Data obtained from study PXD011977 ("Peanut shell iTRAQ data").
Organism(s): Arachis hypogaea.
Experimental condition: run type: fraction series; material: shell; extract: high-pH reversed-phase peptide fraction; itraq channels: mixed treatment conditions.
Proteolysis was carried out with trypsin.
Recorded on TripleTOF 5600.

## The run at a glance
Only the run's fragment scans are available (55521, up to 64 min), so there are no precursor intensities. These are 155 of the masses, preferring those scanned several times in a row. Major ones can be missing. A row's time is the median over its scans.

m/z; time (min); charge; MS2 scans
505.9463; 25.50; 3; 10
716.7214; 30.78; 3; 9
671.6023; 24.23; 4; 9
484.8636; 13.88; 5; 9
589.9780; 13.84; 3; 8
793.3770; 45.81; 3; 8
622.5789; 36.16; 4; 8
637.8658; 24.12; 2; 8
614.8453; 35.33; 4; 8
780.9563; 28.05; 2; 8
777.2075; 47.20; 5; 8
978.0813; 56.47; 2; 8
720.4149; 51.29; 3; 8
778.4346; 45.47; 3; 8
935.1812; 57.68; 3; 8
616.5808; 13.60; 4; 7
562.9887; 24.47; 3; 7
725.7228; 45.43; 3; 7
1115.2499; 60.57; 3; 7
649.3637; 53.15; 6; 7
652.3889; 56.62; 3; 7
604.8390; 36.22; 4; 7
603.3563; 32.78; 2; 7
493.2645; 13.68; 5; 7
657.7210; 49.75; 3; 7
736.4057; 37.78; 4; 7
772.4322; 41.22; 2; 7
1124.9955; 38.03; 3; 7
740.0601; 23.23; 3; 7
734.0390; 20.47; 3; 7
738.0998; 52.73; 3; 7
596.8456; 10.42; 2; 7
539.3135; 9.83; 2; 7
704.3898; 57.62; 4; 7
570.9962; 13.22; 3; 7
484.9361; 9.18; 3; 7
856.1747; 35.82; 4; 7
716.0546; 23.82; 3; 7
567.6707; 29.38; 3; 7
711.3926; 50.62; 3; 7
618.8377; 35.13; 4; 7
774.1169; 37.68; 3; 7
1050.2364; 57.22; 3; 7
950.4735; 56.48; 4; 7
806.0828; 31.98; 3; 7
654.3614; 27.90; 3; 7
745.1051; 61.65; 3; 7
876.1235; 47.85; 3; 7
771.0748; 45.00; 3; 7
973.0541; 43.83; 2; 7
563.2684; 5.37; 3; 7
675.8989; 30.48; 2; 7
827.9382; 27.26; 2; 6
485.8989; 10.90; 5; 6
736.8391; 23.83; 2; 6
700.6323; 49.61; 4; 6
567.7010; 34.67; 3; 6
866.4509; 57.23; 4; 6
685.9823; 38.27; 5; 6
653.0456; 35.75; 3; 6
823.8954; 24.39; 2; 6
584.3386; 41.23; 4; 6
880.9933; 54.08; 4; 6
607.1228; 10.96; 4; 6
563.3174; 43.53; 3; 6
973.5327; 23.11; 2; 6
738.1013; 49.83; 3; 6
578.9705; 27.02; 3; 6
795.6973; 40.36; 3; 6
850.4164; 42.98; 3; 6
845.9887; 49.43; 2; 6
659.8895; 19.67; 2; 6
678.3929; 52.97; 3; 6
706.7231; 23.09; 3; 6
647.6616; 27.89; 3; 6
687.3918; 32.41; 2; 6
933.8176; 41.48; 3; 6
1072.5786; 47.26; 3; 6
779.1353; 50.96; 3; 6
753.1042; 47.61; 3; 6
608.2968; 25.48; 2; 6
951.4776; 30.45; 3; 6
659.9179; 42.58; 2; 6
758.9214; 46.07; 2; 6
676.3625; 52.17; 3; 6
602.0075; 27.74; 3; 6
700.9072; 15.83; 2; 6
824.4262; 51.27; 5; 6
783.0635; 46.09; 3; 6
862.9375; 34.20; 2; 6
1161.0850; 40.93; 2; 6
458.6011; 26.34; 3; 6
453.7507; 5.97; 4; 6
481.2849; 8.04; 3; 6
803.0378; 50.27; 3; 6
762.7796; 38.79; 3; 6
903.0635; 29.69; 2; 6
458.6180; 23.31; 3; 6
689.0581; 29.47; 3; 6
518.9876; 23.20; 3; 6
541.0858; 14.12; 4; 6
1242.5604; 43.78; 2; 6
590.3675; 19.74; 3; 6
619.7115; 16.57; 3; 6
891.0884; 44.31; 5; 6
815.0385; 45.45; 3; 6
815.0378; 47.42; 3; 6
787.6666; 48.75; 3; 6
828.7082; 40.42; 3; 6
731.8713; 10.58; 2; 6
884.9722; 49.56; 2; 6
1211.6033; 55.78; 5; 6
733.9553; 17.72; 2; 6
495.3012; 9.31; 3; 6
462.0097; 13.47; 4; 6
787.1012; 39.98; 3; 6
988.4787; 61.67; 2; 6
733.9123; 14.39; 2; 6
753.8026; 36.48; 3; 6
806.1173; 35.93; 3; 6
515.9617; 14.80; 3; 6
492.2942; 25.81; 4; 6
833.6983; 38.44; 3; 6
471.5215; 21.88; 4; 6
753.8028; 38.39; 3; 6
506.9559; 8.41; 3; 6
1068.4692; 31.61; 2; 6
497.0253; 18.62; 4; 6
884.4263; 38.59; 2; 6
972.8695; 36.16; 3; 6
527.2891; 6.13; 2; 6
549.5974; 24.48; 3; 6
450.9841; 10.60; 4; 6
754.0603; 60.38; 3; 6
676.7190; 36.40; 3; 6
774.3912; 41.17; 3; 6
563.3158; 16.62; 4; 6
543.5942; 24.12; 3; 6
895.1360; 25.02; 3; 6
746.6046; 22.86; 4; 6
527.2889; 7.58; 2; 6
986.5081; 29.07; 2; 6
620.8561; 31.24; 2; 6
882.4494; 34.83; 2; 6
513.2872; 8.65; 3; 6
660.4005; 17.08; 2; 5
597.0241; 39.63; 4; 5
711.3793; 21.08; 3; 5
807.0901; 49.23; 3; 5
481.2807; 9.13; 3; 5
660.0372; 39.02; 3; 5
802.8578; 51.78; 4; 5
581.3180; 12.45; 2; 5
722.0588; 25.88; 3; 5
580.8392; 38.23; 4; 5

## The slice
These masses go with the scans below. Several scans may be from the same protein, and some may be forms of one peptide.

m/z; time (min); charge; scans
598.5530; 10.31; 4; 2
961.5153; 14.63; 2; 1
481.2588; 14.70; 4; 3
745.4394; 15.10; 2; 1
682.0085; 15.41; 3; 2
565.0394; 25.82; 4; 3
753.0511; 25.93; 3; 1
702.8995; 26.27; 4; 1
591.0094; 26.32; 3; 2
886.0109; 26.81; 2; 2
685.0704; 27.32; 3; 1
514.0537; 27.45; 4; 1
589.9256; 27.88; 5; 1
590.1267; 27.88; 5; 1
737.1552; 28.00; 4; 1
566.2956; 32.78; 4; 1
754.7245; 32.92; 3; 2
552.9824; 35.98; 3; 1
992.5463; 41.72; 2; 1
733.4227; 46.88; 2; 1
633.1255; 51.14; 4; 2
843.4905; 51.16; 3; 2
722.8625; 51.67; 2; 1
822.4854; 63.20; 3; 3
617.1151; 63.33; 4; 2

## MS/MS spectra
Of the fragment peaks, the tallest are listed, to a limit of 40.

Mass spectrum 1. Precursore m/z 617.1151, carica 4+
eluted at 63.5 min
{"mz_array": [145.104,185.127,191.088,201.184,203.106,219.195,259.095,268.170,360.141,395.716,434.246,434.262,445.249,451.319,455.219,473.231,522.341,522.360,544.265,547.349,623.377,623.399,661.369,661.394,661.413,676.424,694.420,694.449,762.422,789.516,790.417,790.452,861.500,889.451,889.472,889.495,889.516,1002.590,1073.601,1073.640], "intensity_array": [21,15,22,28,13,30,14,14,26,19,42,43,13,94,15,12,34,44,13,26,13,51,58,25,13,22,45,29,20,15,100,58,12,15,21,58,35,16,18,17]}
Annotation: 451.319 [y1], 522.360 [y2], 623.399 [y3], 694.449 [y4], 434.262 [b1], 547.349 [b2], 661.394 [b3], 790.417 [b4], 889.495 [b5], 1002.590 [b6], 1073.601 [b7], 676.424 [y4-H2O], 789.516 [y5-H2O], 259.095 [EE internal], 360.141 [TEE internal], 473.231 [LTEE internal]
Call: [iTRAQ8plex]-ELNEVIALTEELLATAK[iTRAQ8plex], 99%
Source protein: Survival of motor neuron-related-splicing factor 30 (Ahy_A01g000607, A0A445EKP3)

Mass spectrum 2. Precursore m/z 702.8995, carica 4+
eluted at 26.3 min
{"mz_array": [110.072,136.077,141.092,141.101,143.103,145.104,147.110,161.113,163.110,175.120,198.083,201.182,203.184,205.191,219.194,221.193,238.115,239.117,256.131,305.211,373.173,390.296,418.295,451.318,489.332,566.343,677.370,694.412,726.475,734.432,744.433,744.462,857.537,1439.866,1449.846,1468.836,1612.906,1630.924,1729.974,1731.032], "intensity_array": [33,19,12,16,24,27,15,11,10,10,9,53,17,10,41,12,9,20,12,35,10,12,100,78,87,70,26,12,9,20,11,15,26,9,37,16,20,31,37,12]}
Annotation: 451.318 [y1], 566.343 [y2], 694.412 [y3], 418.295 [b1], 489.332 [b2], 744.462 [b5], 857.537 [b6], 734.432 [b12++], 1630.924 [b13], 1729.974 [b14], 677.370 [y3-NH3], 1449.846 [b12-H2O], 1612.906 [b13-H2O], 390.296 [a1], 256.131 [PGT internal], 110.072 [imm(H)], 136.077 [imm(Y)], 305.211 [intact tag]
Call: [iTRAQ8plex]-IAPGTLLGTTHTYVVGTGAQDK[iTRAQ8plex], 90%
Source protein: PSP proline-rich domain-containing protein (Ahy_B10g101019, A0A444WYE0)

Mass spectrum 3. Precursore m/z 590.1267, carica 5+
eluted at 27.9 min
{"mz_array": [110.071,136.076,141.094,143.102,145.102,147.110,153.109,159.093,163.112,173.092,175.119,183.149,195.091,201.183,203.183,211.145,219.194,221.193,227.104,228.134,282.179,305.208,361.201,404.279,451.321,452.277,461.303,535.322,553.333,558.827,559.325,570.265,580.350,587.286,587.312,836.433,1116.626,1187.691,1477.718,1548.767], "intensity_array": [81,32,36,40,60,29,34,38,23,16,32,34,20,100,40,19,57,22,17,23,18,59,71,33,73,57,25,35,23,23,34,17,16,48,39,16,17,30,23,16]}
Annotation: 175.119 [y1], 361.201 [y2], 587.286 [y4], 1116.626 [y6], 558.827 [y6++], 1187.691 [y7], 452.277 [b1], 553.333 [b2], 1477.718 [b11], 1548.767 [b12], 570.265 [y4-NH3], 535.322 [b2-H2O], 282.179 [API internal], 110.071 [imm(H)], 159.093 [imm(W)], 559.325 [y6++ iso1]
Call: [iTRAQ8plex]-FTAATLEHGMNAPIAPK[iTRAQ8plex]PEWR at M+1, 90%
Source protein: phosphoenolpyruvate carboxylase (Ahy_A07g037253, A0A445CI83)

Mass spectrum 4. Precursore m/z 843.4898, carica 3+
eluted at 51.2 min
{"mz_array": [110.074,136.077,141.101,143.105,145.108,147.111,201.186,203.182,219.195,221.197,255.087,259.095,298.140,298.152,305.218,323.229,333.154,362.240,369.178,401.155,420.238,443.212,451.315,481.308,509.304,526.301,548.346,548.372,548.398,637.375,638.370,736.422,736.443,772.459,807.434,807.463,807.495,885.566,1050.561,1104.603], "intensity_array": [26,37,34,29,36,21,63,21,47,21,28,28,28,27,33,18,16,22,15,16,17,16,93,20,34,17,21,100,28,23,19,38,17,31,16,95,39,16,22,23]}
Annotation: 451.315 [y1], 548.372 [y2], 772.459 [y4], 362.240 [b1], 509.304 [b2], 736.422 [b4], 807.463 [b5], 1104.603 [b8], 481.308 [a2], 298.140 [PAE internal], 369.178 [APAE internal], 443.212 [AELE internal], 110.074 [imm(H)]
Call: [iTRAQ8plex]-GFQVAPAELEALLLSHPK[iTRAQ8plex], 90%
Source protein: Protein kinase domain-containing protein (Ahy_B04g068938, A0A444ZBC2)

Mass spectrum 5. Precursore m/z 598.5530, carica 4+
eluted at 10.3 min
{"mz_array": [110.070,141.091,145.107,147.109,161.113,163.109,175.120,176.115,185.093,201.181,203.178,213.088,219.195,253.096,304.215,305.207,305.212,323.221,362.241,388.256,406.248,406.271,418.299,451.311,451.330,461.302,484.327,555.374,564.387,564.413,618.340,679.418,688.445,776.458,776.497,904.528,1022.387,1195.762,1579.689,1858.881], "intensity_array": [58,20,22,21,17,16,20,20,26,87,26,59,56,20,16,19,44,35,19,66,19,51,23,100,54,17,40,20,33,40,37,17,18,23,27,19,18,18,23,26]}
Annotation: 451.311 [y1], 564.413 [y2], 679.418 [y3], 776.497 [y4], 618.340 [b3], 110.070 [imm(H)], 305.212 [intact tag]
Call: [iTRAQ8plex]-TPDMSAMHHDTSPDLK[iTRAQ8plex], 90%
Source protein: Phosphotransferase (Ahy_A03g014503, A0A445DXW4)

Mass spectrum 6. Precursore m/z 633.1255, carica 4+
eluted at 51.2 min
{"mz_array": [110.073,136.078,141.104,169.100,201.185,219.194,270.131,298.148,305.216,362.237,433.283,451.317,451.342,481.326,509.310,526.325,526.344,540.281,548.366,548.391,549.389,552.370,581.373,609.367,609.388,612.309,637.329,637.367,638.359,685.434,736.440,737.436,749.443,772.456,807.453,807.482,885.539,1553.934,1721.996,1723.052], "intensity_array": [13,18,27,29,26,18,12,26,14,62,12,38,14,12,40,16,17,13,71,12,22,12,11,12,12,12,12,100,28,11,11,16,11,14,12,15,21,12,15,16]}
Annotation: 451.317 [y1], 548.366 [y2], 685.434 [y3], 772.456 [y4], 885.539 [y5], 1553.934 [y11], 1721.996 [y13], 362.237 [b1], 509.310 [b2], 637.367 [b3], 736.440 [b4], 807.453 [b5], 609.367 [a3], 141.104 [AP-CO internal], 169.100 [AP internal], 110.073 [imm(H)], 305.216 [intact tag]
Call: [iTRAQ8plex]-GFQVAPAELEALLLSHPK[iTRAQ8plex] at M+1, 99%
Source protein: Protein kinase domain-containing protein (Ahy_B04g068938, A0A444ZBC2)

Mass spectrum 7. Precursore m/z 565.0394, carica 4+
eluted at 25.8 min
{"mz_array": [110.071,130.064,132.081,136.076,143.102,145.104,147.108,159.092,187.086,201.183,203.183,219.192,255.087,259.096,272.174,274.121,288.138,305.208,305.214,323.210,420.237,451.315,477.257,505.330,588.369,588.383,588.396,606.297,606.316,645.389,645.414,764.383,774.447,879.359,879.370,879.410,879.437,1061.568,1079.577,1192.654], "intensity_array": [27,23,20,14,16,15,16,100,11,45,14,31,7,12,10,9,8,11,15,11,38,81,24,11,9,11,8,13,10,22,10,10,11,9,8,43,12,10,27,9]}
Annotation: 451.315 [y1], 588.383 [y2], 645.389 [y3], 774.447 [y4], 1079.577 [y7], 1192.654 [y8], 420.237 [b1], 477.257 [b2], 606.297 [b3], 764.383 [b5], 879.410 [b6], 1061.568 [y7-H2O], 110.071 [imm(H)], 159.092 [imm(W)], 305.208 [intact tag]
Call: [iTRAQ8plex]-N[Deamidated]GETGDWIGTFEGHK[iTRAQ8plex], 99%
Source protein: Serine-threonine kinase receptor-associated protein (Ahy_A01g000403, A0A444WXJ6)

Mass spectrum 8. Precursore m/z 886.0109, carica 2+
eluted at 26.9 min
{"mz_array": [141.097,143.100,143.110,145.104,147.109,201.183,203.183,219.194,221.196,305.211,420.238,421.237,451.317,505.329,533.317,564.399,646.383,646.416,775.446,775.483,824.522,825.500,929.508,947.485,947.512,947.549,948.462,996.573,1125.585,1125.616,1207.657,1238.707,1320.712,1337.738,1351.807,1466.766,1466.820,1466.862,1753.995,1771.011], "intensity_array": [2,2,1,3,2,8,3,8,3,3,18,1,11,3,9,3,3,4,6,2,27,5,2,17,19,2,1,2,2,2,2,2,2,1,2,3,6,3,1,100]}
Annotation: 451.317 [y1], 564.399 [y2], 824.522 [y4], 996.573 [y6], 1125.616 [y7], 1238.707 [y8], 1351.807 [y9], 420.238 [b1], 533.317 [b2], 646.416 [b3], 775.446 [b4], 947.512 [b6], 1320.712 [b9], 929.508 [b6-H2O], 505.329 [a2], 1771.011 [precursor]
Call: [iTRAQ8plex]-DLLEGDPYLK[iTRAQ8plex], 99%
Source protein: phosphoenolpyruvate carboxylase (Ahy_A07g037253, A0A445CI83)

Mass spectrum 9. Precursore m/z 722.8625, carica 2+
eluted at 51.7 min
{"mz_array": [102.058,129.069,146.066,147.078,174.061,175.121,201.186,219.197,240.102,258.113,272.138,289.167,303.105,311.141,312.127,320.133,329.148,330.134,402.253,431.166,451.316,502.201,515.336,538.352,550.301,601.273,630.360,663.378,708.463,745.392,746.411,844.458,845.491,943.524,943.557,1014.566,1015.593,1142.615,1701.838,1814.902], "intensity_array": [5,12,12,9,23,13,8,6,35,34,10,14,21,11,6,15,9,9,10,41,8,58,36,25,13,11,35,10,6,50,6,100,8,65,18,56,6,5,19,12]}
Annotation: 175.121 [y1], 289.167 [y2], 402.253 [y3], 515.336 [y4], 630.360 [y5], 745.392 [y6], 844.458 [y7], 943.524 [y8], 1014.566 [y9], 1142.615 [y10], 174.061 [b1], 303.105 [b2], 431.166 [b3], 502.201 [b4], 601.273 [b5], 272.138 [y2-NH3], 146.066 [a1], 240.102 [EQ-H2O internal], 258.113 [EQ internal], 311.141 [EQA-H2O internal], 329.148 [EQA internal], 330.134 [VDD internal]
Call: [Acetyl]-MEQAVVDDIINR, 99%
Source protein: Serine/threonine-protein phosphatase (DS421_19g654240, A0A6B9V7B2)

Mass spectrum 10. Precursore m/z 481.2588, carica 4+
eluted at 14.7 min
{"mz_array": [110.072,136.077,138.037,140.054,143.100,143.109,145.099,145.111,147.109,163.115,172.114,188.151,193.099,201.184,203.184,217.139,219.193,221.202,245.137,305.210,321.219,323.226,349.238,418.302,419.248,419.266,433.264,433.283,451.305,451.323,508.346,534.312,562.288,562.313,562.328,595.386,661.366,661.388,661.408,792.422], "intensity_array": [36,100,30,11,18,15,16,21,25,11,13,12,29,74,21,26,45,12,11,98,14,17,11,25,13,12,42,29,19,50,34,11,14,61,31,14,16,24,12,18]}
Annotation: 451.323 [y1], 508.346 [y2], 433.264 [b1], 562.313 [b2], 661.388 [b3], 792.422 [b4], 534.312 [a2], 136.077 [imm(Y)]
Call: [iTRAQ8plex]-QEVMIGYSDSGK[iTRAQ8plex], 99%
Source protein: phosphoenolpyruvate carboxylase (Ahy_A07g037253, A0A445CI83)

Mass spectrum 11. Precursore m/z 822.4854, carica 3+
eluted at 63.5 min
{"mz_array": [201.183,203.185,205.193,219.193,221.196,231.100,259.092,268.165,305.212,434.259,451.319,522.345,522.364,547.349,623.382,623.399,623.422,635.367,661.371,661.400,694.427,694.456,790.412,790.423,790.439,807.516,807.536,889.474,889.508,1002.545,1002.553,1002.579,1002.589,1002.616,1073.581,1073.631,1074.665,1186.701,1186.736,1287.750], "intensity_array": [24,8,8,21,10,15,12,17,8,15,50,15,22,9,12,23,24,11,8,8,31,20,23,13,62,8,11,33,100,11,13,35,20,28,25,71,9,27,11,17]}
The same neutral mass as scan 1, at another charge and at about the same time. Recurring here: scan 1's b1, b2, b4, b5, b6, y1, y2 and y3.
Annotation: 451.319 [y1], 522.364 [y2], 623.399 [y3], 694.427 [y4], 807.516 [y5], 434.259 [b1], 547.349 [b2], 661.371 [b3], 790.423 [b4], 889.508 [b5], 1002.579 [b6], 1073.631 [b7], 1186.701 [b8], 1287.750 [b9], 231.100 [TE internal], 259.092 [EE internal], 305.212 [intact tag]
Call: [iTRAQ8plex]-ELNEVIALTEELLATAK[iTRAQ8plex], 99%
Source protein: Survival of motor neuron-related-splicing factor 30 (Ahy_A01g000607, A0A445EKP3)

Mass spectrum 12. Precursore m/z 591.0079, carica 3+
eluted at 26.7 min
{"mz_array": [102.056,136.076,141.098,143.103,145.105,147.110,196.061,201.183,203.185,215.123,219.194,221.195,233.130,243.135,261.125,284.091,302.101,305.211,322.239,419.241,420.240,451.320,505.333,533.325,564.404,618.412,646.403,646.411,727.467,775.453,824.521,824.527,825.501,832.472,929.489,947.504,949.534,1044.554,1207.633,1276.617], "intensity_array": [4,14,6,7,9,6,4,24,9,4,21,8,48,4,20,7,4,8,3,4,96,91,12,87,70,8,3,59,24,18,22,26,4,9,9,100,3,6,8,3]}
Same neutral mass as scan 8, at another charge and at about the same time. Shared peaks include that scan's b1, b2, b3, b4, b6, y1, y2 and y4.
Annotation: 451.320 [y1], 564.404 [y2], 727.467 [y3], 824.521 [y4], 420.240 [b1], 533.325 [b2], 646.411 [b3], 775.453 [b4], 832.472 [b5], 947.504 [b6], 1044.554 [b7], 929.489 [b6-H2O], 505.333 [a2], 618.412 [a3], 233.130 [PY-CO internal], 243.135 [LE internal], 261.125 [PY internal], 284.091 [EGD-H2O internal], 302.101 [EGD internal], 102.056 [imm(E)], 136.076 [imm(Y)]
Call: [iTRAQ8plex]-DLLEGDPYLK[iTRAQ8plex], 99%
Source protein: phosphoenolpyruvate carboxylase (Ahy_A07g037253, A0A445CI83)

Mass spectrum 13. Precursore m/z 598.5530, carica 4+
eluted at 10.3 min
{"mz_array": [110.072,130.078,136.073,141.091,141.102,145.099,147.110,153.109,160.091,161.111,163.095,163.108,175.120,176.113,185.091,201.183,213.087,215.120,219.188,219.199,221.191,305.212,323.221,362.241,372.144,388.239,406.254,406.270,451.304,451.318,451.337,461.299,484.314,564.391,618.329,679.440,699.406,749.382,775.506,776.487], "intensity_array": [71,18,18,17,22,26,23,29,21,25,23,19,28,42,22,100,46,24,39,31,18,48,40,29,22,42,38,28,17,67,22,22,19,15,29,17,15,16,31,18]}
Same precursor as scan 5 and at about the same time. The peaks in common include that scan's b3, y1 and y4.
Annotation: 451.318 [y1], 679.440 [y3], 776.487 [y4], 406.254 [b1], 618.329 [b3], 749.382 [b4], 110.072 [imm(H)], 305.212 [intact tag]
Call: [iTRAQ8plex]-TPDMSAMHHDTSPDLK[iTRAQ8plex], 90%
Source protein: Phosphotransferase (Ahy_A03g014503, A0A445DXW4)

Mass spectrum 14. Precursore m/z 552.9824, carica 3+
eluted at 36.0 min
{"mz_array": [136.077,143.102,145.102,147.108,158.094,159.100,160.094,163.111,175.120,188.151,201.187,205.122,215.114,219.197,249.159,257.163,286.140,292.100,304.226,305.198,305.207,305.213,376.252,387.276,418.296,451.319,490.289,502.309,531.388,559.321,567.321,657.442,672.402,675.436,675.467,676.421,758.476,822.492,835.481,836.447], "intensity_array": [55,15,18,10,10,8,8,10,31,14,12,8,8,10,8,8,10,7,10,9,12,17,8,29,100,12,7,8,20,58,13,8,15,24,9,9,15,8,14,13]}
Annotation: 175.120 [y1], 387.276 [y3], 502.309 [y4], 559.321 [y5], 672.402 [y6], 835.481 [y7], 418.296 [b1], 531.388 [b2], 675.436 [b4], 158.094 [y1-NH3], 257.163 [y2-NH3], 758.476 [b5-CH4SO], 286.140 [LGD internal], 292.100 [SGM[Oxidation] internal], 136.077 [imm(Y)], 305.213 [intact tag]
Call: [iTRAQ8plex]-LISGM[Oxidation]YLGDIVR, 65%; else [iTRAQ8plex]-IISGM[Oxidation]YLGDIVR, 35%
These differ only by I and L, which have the same mass.
Source protein: Phosphotransferase (Ahy_A03g014503, A0A445DXW4)

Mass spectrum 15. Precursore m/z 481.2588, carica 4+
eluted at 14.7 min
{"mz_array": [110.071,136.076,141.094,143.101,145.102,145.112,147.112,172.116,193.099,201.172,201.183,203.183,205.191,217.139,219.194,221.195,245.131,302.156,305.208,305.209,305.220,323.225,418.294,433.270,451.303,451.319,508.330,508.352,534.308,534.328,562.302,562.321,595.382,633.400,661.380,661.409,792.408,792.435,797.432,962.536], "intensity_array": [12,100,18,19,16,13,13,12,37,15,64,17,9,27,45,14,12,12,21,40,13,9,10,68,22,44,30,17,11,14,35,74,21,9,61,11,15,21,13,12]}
The same precursor as scan 10 and at about the same time. Shared peaks include that scan's b1, b2, b3, b4 and y1.
Annotation: 451.319 [y1], 508.330 [y2], 595.382 [y3], 797.432 [y5], 433.270 [b1], 562.321 [b2], 661.380 [b3], 792.435 [b4], 962.536 [b6], 534.328 [a2], 633.400 [a3], 217.139 [MI-CO internal], 245.131 [MI internal], 302.156 [MIG internal], 136.076 [imm(Y)]
Call: [iTRAQ8plex]-QEVMIGYSDSGK[iTRAQ8plex], 99%
Source protein: phosphoenolpyruvate carboxylase (Ahy_A07g037253, A0A445CI83)

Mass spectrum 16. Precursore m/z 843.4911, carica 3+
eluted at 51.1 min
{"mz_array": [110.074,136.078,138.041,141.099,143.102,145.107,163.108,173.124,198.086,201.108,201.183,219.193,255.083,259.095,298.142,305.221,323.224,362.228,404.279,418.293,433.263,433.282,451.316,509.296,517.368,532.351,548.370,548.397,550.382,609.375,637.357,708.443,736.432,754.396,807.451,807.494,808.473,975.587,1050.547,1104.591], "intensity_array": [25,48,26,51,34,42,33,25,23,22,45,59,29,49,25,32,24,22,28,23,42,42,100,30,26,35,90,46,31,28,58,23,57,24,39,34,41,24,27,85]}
The same precursor as scan 4 and at about the same time. Recurring here: scan 4's b2, b4, b5, b8, y1 and y2.
Annotation: 451.316 [y1], 548.370 [y2], 362.228 [b1], 509.296 [b2], 637.357 [b3], 736.432 [b4], 807.451 [b5], 1104.591 [b8], 609.375 [a3]
Call: [iTRAQ8plex]-GFQVAPAELEALLLSHPK[iTRAQ8plex], 90%
Source protein: Protein kinase domain-containing protein (Ahy_B04g068938, A0A444ZBC2)

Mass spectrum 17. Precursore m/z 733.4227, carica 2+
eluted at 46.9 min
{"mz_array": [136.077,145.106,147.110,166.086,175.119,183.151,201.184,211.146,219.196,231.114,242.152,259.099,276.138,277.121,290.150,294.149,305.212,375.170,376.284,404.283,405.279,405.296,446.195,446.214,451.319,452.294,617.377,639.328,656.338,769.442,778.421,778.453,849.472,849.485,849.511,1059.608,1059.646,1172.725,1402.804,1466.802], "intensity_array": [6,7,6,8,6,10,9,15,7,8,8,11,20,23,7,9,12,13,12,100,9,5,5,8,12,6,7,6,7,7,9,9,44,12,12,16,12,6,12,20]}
Annotation: 166.086 [y1], 294.149 [y2], 617.377 [y5], 404.283 [b1], 778.453 [b4], 849.472 [b5], 1059.608 [b7], 276.138 [y2-H2O], 277.121 [y2-NH3], 376.284 [a1], 183.151 [PL-CO internal], 211.146 [PL internal], 242.152 [IQ internal], 375.170 [PYN internal], 656.338 [PYNAPL internal], 136.077 [imm(Y)], 305.212 [intact tag]
Call: [iTRAQ8plex]-VPYNAPLIQF, 99%
Source protein: phosphoenolpyruvate carboxylase (Ahy_A07g037253, A0A445CI83)

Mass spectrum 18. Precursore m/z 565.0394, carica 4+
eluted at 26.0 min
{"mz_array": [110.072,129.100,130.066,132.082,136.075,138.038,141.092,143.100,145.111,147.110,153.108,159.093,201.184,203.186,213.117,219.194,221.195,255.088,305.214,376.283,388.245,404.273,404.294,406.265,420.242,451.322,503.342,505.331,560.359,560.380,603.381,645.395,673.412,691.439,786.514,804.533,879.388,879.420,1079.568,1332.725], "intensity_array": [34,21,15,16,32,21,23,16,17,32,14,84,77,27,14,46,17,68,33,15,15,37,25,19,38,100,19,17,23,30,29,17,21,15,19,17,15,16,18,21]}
Annotation: 451.322 [y1], 645.395 [y3], 1079.568 [y7], 420.242 [b1], 879.388 [b6], 110.072 [imm(H)], 159.093 [imm(W)], 305.214 [intact tag]
Call: [iTRAQ8plex]-N[Deamidated]GETGDWIGTFEGHK[iTRAQ8plex], 40%; else none of these, 60%
Source protein: Serine-threonine kinase receptor-associated protein (Ahy_A01g000403, A0A444WXJ6), if the peptide is right

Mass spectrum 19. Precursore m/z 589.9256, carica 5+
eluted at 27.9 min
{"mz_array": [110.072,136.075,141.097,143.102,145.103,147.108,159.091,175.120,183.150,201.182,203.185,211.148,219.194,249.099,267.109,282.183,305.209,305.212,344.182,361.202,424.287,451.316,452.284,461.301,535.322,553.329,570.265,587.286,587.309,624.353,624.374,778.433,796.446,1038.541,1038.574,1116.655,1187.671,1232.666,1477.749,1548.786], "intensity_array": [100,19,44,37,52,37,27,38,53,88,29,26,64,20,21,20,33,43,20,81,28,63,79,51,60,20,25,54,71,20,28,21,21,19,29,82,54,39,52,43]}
Annotation: 175.120 [y1], 361.202 [y2], 587.286 [y4], 1116.655 [y6], 1187.671 [y7], 452.284 [b1], 553.329 [b2], 624.374 [b3], 796.446 [b5], 1038.574 [b7], 1232.666 [b9], 1477.749 [b11], 1548.786 [b12], 570.265 [y4-NH3], 535.322 [b2-H2O], 778.433 [b5-H2O], 424.287 [a1], 249.099 [EH-H2O internal], 267.109 [EH internal], 282.183 [API internal], 344.182 [TLE internal], 110.072 [imm(H)], 159.091 [imm(W)], 305.212 [intact tag]
Call: [iTRAQ8plex]-FTAATLEHGMNAPIAPK[iTRAQ8plex]PEWR, 99%
Source protein: phosphoenolpyruvate carboxylase (Ahy_A07g037253, A0A445CI83)

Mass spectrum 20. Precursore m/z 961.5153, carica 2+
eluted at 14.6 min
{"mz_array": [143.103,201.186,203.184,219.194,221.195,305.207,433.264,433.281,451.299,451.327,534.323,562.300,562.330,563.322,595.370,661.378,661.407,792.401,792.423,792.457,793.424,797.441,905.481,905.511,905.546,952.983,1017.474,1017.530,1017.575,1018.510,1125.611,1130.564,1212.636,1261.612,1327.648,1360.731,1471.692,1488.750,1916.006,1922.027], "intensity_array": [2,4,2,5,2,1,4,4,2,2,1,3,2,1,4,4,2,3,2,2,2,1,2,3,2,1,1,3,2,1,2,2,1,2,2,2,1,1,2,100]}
The same neutral mass as scan 10, in a different charge state and at about the same time. The peaks in common include scan 10's b1, b3 and b4.
Annotation: 595.370 [y3], 797.441 [y5], 1017.530 [y7], 1360.731 [y10], 433.264 [b1], 661.378 [b3], 792.423 [b4], 905.511 [b5], 1125.611 [b7], 1212.636 [b8], 1327.648 [b9], 1471.692 [b11], 534.323 [a2], 952.983 [precursor-NH3++], 1922.027 [precursor]
Call: [iTRAQ8plex]-QEVMIGYSDSGK[iTRAQ8plex], 99%
Source protein: phosphoenolpyruvate carboxylase (Ahy_A07g037253, A0A445CI83)

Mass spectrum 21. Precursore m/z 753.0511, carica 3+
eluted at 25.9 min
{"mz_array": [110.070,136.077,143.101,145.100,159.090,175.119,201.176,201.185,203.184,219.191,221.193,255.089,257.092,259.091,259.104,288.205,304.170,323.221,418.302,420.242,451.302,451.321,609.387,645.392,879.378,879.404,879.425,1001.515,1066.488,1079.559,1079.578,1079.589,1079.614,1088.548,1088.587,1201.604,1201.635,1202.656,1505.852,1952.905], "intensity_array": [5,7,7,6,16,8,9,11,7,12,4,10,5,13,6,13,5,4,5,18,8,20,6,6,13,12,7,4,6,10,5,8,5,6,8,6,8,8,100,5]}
Same neutral mass as scan 7, in a different charge state and at about the same time. The peaks in common include that scan's b1, b6, y1 and y7.
Annotation: 451.321 [y1], 1079.578 [y7], 420.242 [b1], 879.404 [b6], 110.070 [imm(H)], 159.090 [imm(W)]
Call: [iTRAQ8plex]-N[Deamidated]GETGDWIGTFEGHK[iTRAQ8plex], 90%
Source protein: Serine-threonine kinase receptor-associated protein (Ahy_A01g000403, A0A444WXJ6)

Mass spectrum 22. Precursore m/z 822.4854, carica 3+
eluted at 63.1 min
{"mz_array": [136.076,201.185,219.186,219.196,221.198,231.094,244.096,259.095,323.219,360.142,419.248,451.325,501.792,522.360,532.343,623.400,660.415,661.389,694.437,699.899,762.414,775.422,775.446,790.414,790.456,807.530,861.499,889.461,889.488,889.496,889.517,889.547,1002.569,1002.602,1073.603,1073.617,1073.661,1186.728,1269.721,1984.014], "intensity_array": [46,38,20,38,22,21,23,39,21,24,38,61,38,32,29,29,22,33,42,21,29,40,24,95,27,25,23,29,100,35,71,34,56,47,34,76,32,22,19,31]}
Same precursor as scan 11 and at about the same time. Shared peaks include that scan's b5, b6, b7, y1, y2, y3, y4 and y5.
Annotation: 451.325 [y1], 522.360 [y2], 623.400 [y3], 694.437 [y4], 807.530 [y5], 661.389 [b3], 790.414 [b4], 889.496 [b5], 1002.569 [b6], 1073.617 [b7], 1269.721 [b9-H2O], 861.499 [a5], 360.142 [TEE internal]
Call: [iTRAQ8plex]-ELNEVIALTEELLATAK[iTRAQ8plex], 99%
Source protein: Survival of motor neuron-related-splicing factor 30 (Ahy_A01g000607, A0A445EKP3)

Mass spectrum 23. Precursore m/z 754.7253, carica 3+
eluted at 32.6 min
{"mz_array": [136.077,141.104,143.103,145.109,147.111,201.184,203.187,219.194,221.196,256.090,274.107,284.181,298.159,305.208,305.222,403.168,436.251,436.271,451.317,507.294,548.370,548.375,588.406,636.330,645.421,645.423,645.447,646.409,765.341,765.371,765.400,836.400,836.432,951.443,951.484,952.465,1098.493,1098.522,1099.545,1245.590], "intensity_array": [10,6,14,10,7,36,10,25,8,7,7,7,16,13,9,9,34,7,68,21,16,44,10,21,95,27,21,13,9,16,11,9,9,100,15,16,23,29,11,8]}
Annotation: 451.317 [y1], 548.370 [y2], 645.423 [y3], 436.251 [b1], 507.294 [b2], 636.330 [b3], 765.371 [b4], 836.400 [b5], 951.443 [b6], 1098.522 [b7], 1245.590 [b8]
Call: [iTRAQ8plex]-MAEEADFFGDTVPPK[iTRAQ8plex], 99%
Source protein: Phosphotransferase (Ahy_A03g014503, A0A445DXW4)

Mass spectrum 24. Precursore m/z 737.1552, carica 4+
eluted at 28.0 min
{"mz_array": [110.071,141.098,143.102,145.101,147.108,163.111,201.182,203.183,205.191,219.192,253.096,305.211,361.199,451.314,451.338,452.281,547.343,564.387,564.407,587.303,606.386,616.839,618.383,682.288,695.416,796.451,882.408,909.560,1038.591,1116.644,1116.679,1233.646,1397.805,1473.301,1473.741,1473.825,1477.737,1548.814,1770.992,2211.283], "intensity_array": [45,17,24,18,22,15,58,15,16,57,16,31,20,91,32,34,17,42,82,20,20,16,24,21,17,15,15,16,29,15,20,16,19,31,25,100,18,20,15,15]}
Same neutral mass as scan 19, in a different charge state and at about the same time. The peaks in common include that scan's b1, b5, b7, b11, y2 and y6.
Annotation: 361.199 [y2], 587.303 [y4], 1116.644 [y6], 1397.805 [y9], 1770.992 [y13], 452.281 [b1], 695.416 [b4], 796.451 [b5], 1038.591 [b7], 616.839 [b9++], 1477.737 [b11], 1473.301 [precursor++], 110.071 [imm(H)]
Call: [iTRAQ8plex]-FTAATLEHGMNAPIAPK[iTRAQ8plex]PEWR, 99%
Source protein: phosphoenolpyruvate carboxylase (Ahy_A07g037253, A0A445CI83)

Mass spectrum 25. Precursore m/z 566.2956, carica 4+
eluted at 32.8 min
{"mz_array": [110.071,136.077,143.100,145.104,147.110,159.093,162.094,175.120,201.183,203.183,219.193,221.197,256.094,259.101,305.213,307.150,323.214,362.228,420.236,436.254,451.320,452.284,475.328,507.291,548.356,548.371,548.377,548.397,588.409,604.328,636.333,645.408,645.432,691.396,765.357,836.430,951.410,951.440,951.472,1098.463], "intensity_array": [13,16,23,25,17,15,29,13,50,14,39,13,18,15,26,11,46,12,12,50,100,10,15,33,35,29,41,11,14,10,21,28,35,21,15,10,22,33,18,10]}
Same neutral mass as scan 23, in a different charge state and at about the same time. Shared peaks include scan 23's b1, b2, b3, b6, y1 and y2.
Annotation: 451.320 [y1], 548.371 [y2], 323.214 [y3++], 436.254 [b1], 507.291 [b2], 636.333 [b3], 951.440 [b6], 305.213 [intact tag]
Call: [iTRAQ8plex]-MAEEADFFGDTVPPK[iTRAQ8plex], 99%
Source protein: Phosphotransferase (Ahy_A03g014503, A0A445DXW4)

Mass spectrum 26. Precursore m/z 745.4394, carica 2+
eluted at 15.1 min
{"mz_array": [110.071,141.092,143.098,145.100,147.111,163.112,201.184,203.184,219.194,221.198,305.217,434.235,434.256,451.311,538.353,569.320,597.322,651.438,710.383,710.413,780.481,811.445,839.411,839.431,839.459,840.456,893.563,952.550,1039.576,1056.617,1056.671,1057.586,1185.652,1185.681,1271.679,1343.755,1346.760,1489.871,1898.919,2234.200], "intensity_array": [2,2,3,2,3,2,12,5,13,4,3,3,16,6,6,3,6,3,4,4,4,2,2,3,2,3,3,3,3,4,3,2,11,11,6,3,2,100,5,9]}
Annotation: 538.353 [y2], 651.438 [y3], 780.481 [y4], 893.563 [y5], 1056.617 [y6], 434.256 [b1], 597.322 [b2], 710.413 [b3], 839.459 [b4], 952.550 [b5], 1039.576 [b6], 569.320 [a2], 1489.871 [precursor], 305.217 [intact tag]
Call: [iTRAQ8plex]-EYIEISK[iTRAQ8plex], 95%
Source protein: a variant or close relative of phosphoenolpyruvate carboxylase (Ahy_A07g037253, A0A445CI83)

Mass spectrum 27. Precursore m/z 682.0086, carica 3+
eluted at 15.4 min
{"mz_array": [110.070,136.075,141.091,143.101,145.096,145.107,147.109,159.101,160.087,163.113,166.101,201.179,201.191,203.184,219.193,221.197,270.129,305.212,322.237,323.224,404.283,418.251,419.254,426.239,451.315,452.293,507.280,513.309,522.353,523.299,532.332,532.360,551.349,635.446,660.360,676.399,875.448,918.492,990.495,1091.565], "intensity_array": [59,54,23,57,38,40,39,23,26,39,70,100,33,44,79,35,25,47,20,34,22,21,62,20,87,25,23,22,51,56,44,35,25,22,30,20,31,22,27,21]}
Annotation: 426.239 [y4], 523.299 [y5], 660.360 [y6], 551.349 [b2], 110.070 [imm(H)], 305.212 [intact tag]
Call: [iTRAQ8plex]-FVN[Deamidated]SEPEEFHPPPGR, 45%; else [iTRAQ8plex]-FVNSEPEEFHPPPGR at M+1, 5%; else none of these, 50%
A deamidated peptide is hard to tell from a heavier isotope of the unmodified one.
Source protein: Phosphotransferase (Ahy_A03g014503, A0A445DXW4), if the peptide is right

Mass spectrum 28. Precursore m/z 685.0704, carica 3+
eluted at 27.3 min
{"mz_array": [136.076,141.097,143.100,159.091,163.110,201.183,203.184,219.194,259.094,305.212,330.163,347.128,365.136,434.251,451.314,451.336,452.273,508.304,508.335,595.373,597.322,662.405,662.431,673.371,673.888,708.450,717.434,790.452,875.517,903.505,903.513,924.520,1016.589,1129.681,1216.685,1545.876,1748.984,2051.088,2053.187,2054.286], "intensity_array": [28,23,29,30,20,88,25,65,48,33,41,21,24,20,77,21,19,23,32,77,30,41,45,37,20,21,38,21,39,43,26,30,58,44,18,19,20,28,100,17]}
Annotation: 451.314 [y1], 508.335 [y2], 595.373 [y3], 708.450 [y4], 924.520 [y6], 717.434 [b3], 903.513 [b4], 1016.589 [b5], 1129.681 [b6], 1216.685 [b7], 673.371 [b8++], 1545.876 [b10], 2053.187 [precursor], 330.163 [LSE internal], 159.091 [imm(W)], 305.212 [intact tag]
Call: [iTRAQ8plex]-RQQWLLSELSGK[iTRAQ8plex], 99%
Source protein: a variant or close relative of phosphoenolpyruvate carboxylase (Ahy_A07g037253, A0A445CI83)

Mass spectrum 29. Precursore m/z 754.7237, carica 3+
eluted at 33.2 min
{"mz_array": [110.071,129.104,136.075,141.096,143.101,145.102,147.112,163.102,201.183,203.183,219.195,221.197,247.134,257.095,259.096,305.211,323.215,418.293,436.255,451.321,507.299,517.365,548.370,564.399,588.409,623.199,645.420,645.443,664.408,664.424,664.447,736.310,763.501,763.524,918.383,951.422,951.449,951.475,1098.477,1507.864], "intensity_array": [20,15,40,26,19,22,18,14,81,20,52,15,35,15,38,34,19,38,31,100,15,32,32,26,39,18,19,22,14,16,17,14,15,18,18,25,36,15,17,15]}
The same neutral mass as scan 25, at another charge and at about the same time. Recurring here: scan 25's b1, b2, b6, y1, y2 and y3++.
Annotation: 451.321 [y1], 548.370 [y2], 645.420 [y3], 323.215 [y3++], 436.255 [b1], 507.299 [b2], 951.449 [b6], 305.211 [intact tag]
Call: [iTRAQ8plex]-MAEEADFFGDTVPPK[iTRAQ8plex], 90%
Source protein: Phosphotransferase (Ahy_A03g014503, A0A445DXW4)

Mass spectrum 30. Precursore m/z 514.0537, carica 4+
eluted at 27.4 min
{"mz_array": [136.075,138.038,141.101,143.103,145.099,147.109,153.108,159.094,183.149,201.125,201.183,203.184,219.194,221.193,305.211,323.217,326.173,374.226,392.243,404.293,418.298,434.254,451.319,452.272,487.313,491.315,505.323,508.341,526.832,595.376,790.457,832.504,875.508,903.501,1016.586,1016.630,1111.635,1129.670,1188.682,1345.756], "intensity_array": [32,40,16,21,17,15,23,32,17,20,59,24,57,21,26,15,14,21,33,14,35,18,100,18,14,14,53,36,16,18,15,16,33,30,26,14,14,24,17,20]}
The same neutral mass as scan 28, in a different charge state and at about the same time. Shared peaks include that scan's b4, b5, b6, y1, y2 and y3.
Annotation: 451.319 [y1], 508.341 [y2], 595.376 [y3], 903.501 [b4], 1016.586 [b5], 1129.670 [b6], 1345.756 [b8], 491.315 [y2-NH3], 159.094 [imm(W)], 305.211 [intact tag]
Call: [iTRAQ8plex]-RQQWLLSELSGK[iTRAQ8plex], 99%
Source protein: a variant or close relative of phosphoenolpyruvate carboxylase (Ahy_A07g037253, A0A445CI83)

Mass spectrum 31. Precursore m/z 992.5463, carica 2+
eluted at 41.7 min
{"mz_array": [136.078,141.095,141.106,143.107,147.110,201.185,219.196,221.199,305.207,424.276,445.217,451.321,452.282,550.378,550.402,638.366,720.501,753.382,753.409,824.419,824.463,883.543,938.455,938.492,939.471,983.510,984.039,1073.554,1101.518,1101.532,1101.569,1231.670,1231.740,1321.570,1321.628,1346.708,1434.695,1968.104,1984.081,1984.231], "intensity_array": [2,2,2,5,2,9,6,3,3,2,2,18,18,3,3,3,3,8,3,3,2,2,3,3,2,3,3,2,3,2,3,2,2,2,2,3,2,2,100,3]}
Annotation: 451.321 [y1], 550.378 [y2], 720.501 [y4], 883.543 [y5], 1346.708 [y9], 452.282 [b1], 638.366 [b2], 753.382 [b3], 824.419 [b4], 938.455 [b5], 1101.532 [b6], 1321.628 [b8], 1434.695 [b9], 984.039 [precursor-NH3++], 1984.081 [precursor], 136.078 [imm(Y)]
Call: [iTRAQ8plex]-FWDANYYGLVK[iTRAQ8plex], 99%
Source protein: Serine-threonine kinase receptor-associated protein (Ahy_A01g000403, A0A444WXJ6)

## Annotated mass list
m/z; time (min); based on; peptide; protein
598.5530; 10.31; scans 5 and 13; [iTRAQ8plex]-TPDMSAMHHDTSPDLK[iTRAQ8plex]; Phosphotransferase (A0A445DXW4)
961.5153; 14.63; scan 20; [iTRAQ8plex]-QEVMIGYSDSGK[iTRAQ8plex]; phosphoenolpyruvate carboxylase (A0A445CI83)
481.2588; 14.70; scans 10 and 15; [iTRAQ8plex]-QEVMIGYSDSGK[iTRAQ8plex]; phosphoenolpyruvate carboxylase (A0A445CI83)
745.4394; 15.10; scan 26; [iTRAQ8plex]-EYIEISK[iTRAQ8plex]; a variant or close relative of phosphoenolpyruvate carboxylase (A0A445CI83)
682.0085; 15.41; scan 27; [iTRAQ8plex]-FVN[Deamidated]SEPEEFHPPPGR (only a guess); Phosphotransferase (A0A445DXW4), if the peptide is right
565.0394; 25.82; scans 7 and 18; [iTRAQ8plex]-N[Deamidated]GETGDWIGTFEGHK[iTRAQ8plex]; Serine-threonine kinase receptor-associated protein (A0A444WXJ6)
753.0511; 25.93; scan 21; [iTRAQ8plex]-N[Deamidated]GETGDWIGTFEGHK[iTRAQ8plex]; Serine-threonine kinase receptor-associated protein (A0A444WXJ6)
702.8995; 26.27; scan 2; [iTRAQ8plex]-IAPGTLLGTTHTYVVGTGAQDK[iTRAQ8plex]; PSP proline-rich domain-containing protein (A0A444WYE0)
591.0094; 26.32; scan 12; [iTRAQ8plex]-DLLEGDPYLK[iTRAQ8plex]; phosphoenolpyruvate carboxylase (A0A445CI83)
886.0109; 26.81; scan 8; [iTRAQ8plex]-DLLEGDPYLK[iTRAQ8plex]; phosphoenolpyruvate carboxylase (A0A445CI83)
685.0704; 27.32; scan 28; [iTRAQ8plex]-RQQWLLSELSGK[iTRAQ8plex]; a variant or close relative of phosphoenolpyruvate carboxylase (A0A445CI83)
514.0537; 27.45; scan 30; [iTRAQ8plex]-RQQWLLSELSGK[iTRAQ8plex]; a variant or close relative of phosphoenolpyruvate carboxylase (A0A445CI83)
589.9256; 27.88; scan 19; [iTRAQ8plex]-FTAATLEHGMNAPIAPK[iTRAQ8plex]PEWR; phosphoenolpyruvate carboxylase (A0A445CI83)
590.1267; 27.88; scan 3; [iTRAQ8plex]-FTAATLEHGMNAPIAPK[iTRAQ8plex]PEWR at M+1; phosphoenolpyruvate carboxylase (A0A445CI83)
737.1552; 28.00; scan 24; [iTRAQ8plex]-FTAATLEHGMNAPIAPK[iTRAQ8plex]PEWR; phosphoenolpyruvate carboxylase (A0A445CI83)
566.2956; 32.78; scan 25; [iTRAQ8plex]-MAEEADFFGDTVPPK[iTRAQ8plex]; Phosphotransferase (A0A445DXW4)
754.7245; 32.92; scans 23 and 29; [iTRAQ8plex]-MAEEADFFGDTVPPK[iTRAQ8plex]; Phosphotransferase (A0A445DXW4)
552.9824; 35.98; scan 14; [iTRAQ8plex]-LISGM[Oxidation]YLGDIVR (I or L uncertain); Phosphotransferase (A0A445DXW4)
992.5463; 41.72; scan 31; [iTRAQ8plex]-FWDANYYGLVK[iTRAQ8plex]; Serine-threonine kinase receptor-associated protein (A0A444WXJ6)
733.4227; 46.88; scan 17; [iTRAQ8plex]-VPYNAPLIQF; phosphoenolpyruvate carboxylase (A0A445CI83)
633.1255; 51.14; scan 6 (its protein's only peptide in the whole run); [iTRAQ8plex]-GFQVAPAELEALLLSHPK[iTRAQ8plex] at M+1; Protein kinase domain-containing protein (A0A444ZBC2) (rests on one peptide)
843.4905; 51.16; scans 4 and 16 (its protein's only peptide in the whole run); [iTRAQ8plex]-GFQVAPAELEALLLSHPK[iTRAQ8plex]; Protein kinase domain-containing protein (A0A444ZBC2) (rests on one peptide)
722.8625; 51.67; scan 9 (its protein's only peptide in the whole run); [Acetyl]-MEQAVVDDIINR; Serine/threonine-protein phosphatase (A0A6B9V7B2) (rests on one peptide)
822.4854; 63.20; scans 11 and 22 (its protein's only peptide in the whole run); [iTRAQ8plex]-ELNEVIALTEELLATAK[iTRAQ8plex]; Survival of motor neuron-related-splicing factor 30 (A0A445EKP3) (rests on one peptide)
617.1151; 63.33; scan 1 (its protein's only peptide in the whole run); [iTRAQ8plex]-ELNEVIALTEELLATAK[iTRAQ8plex]; Survival of motor neuron-related-splicing factor 30 (A0A445EKP3) (rests on one peptide)

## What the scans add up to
- Scans 3, 8, 10, 12, 15, 17, 19, 20, 24, 26, 28 and 30: 6 peptides of phosphoenolpyruvate carboxylase (Ahy_A07g037253, A0A445CI83) or of its close relatives.
- Scans 5, 13, 14, 23, 25 and 29: 3 peptides of Phosphotransferase (Ahy_A03g014503, A0A445DXW4). These scans cover residues 365-376, 382-396 and 405-420 of its 546 residues. Scan 27 may belong here too.
- Scans 7, 21 and 31: 2 peptides of Serine-threonine kinase receptor-associated protein (Ahy_A01g000403, A0A444WXJ6). These scans cover residues 47-61 and 212-222 of its 350 residues. Scan 18 may belong here too.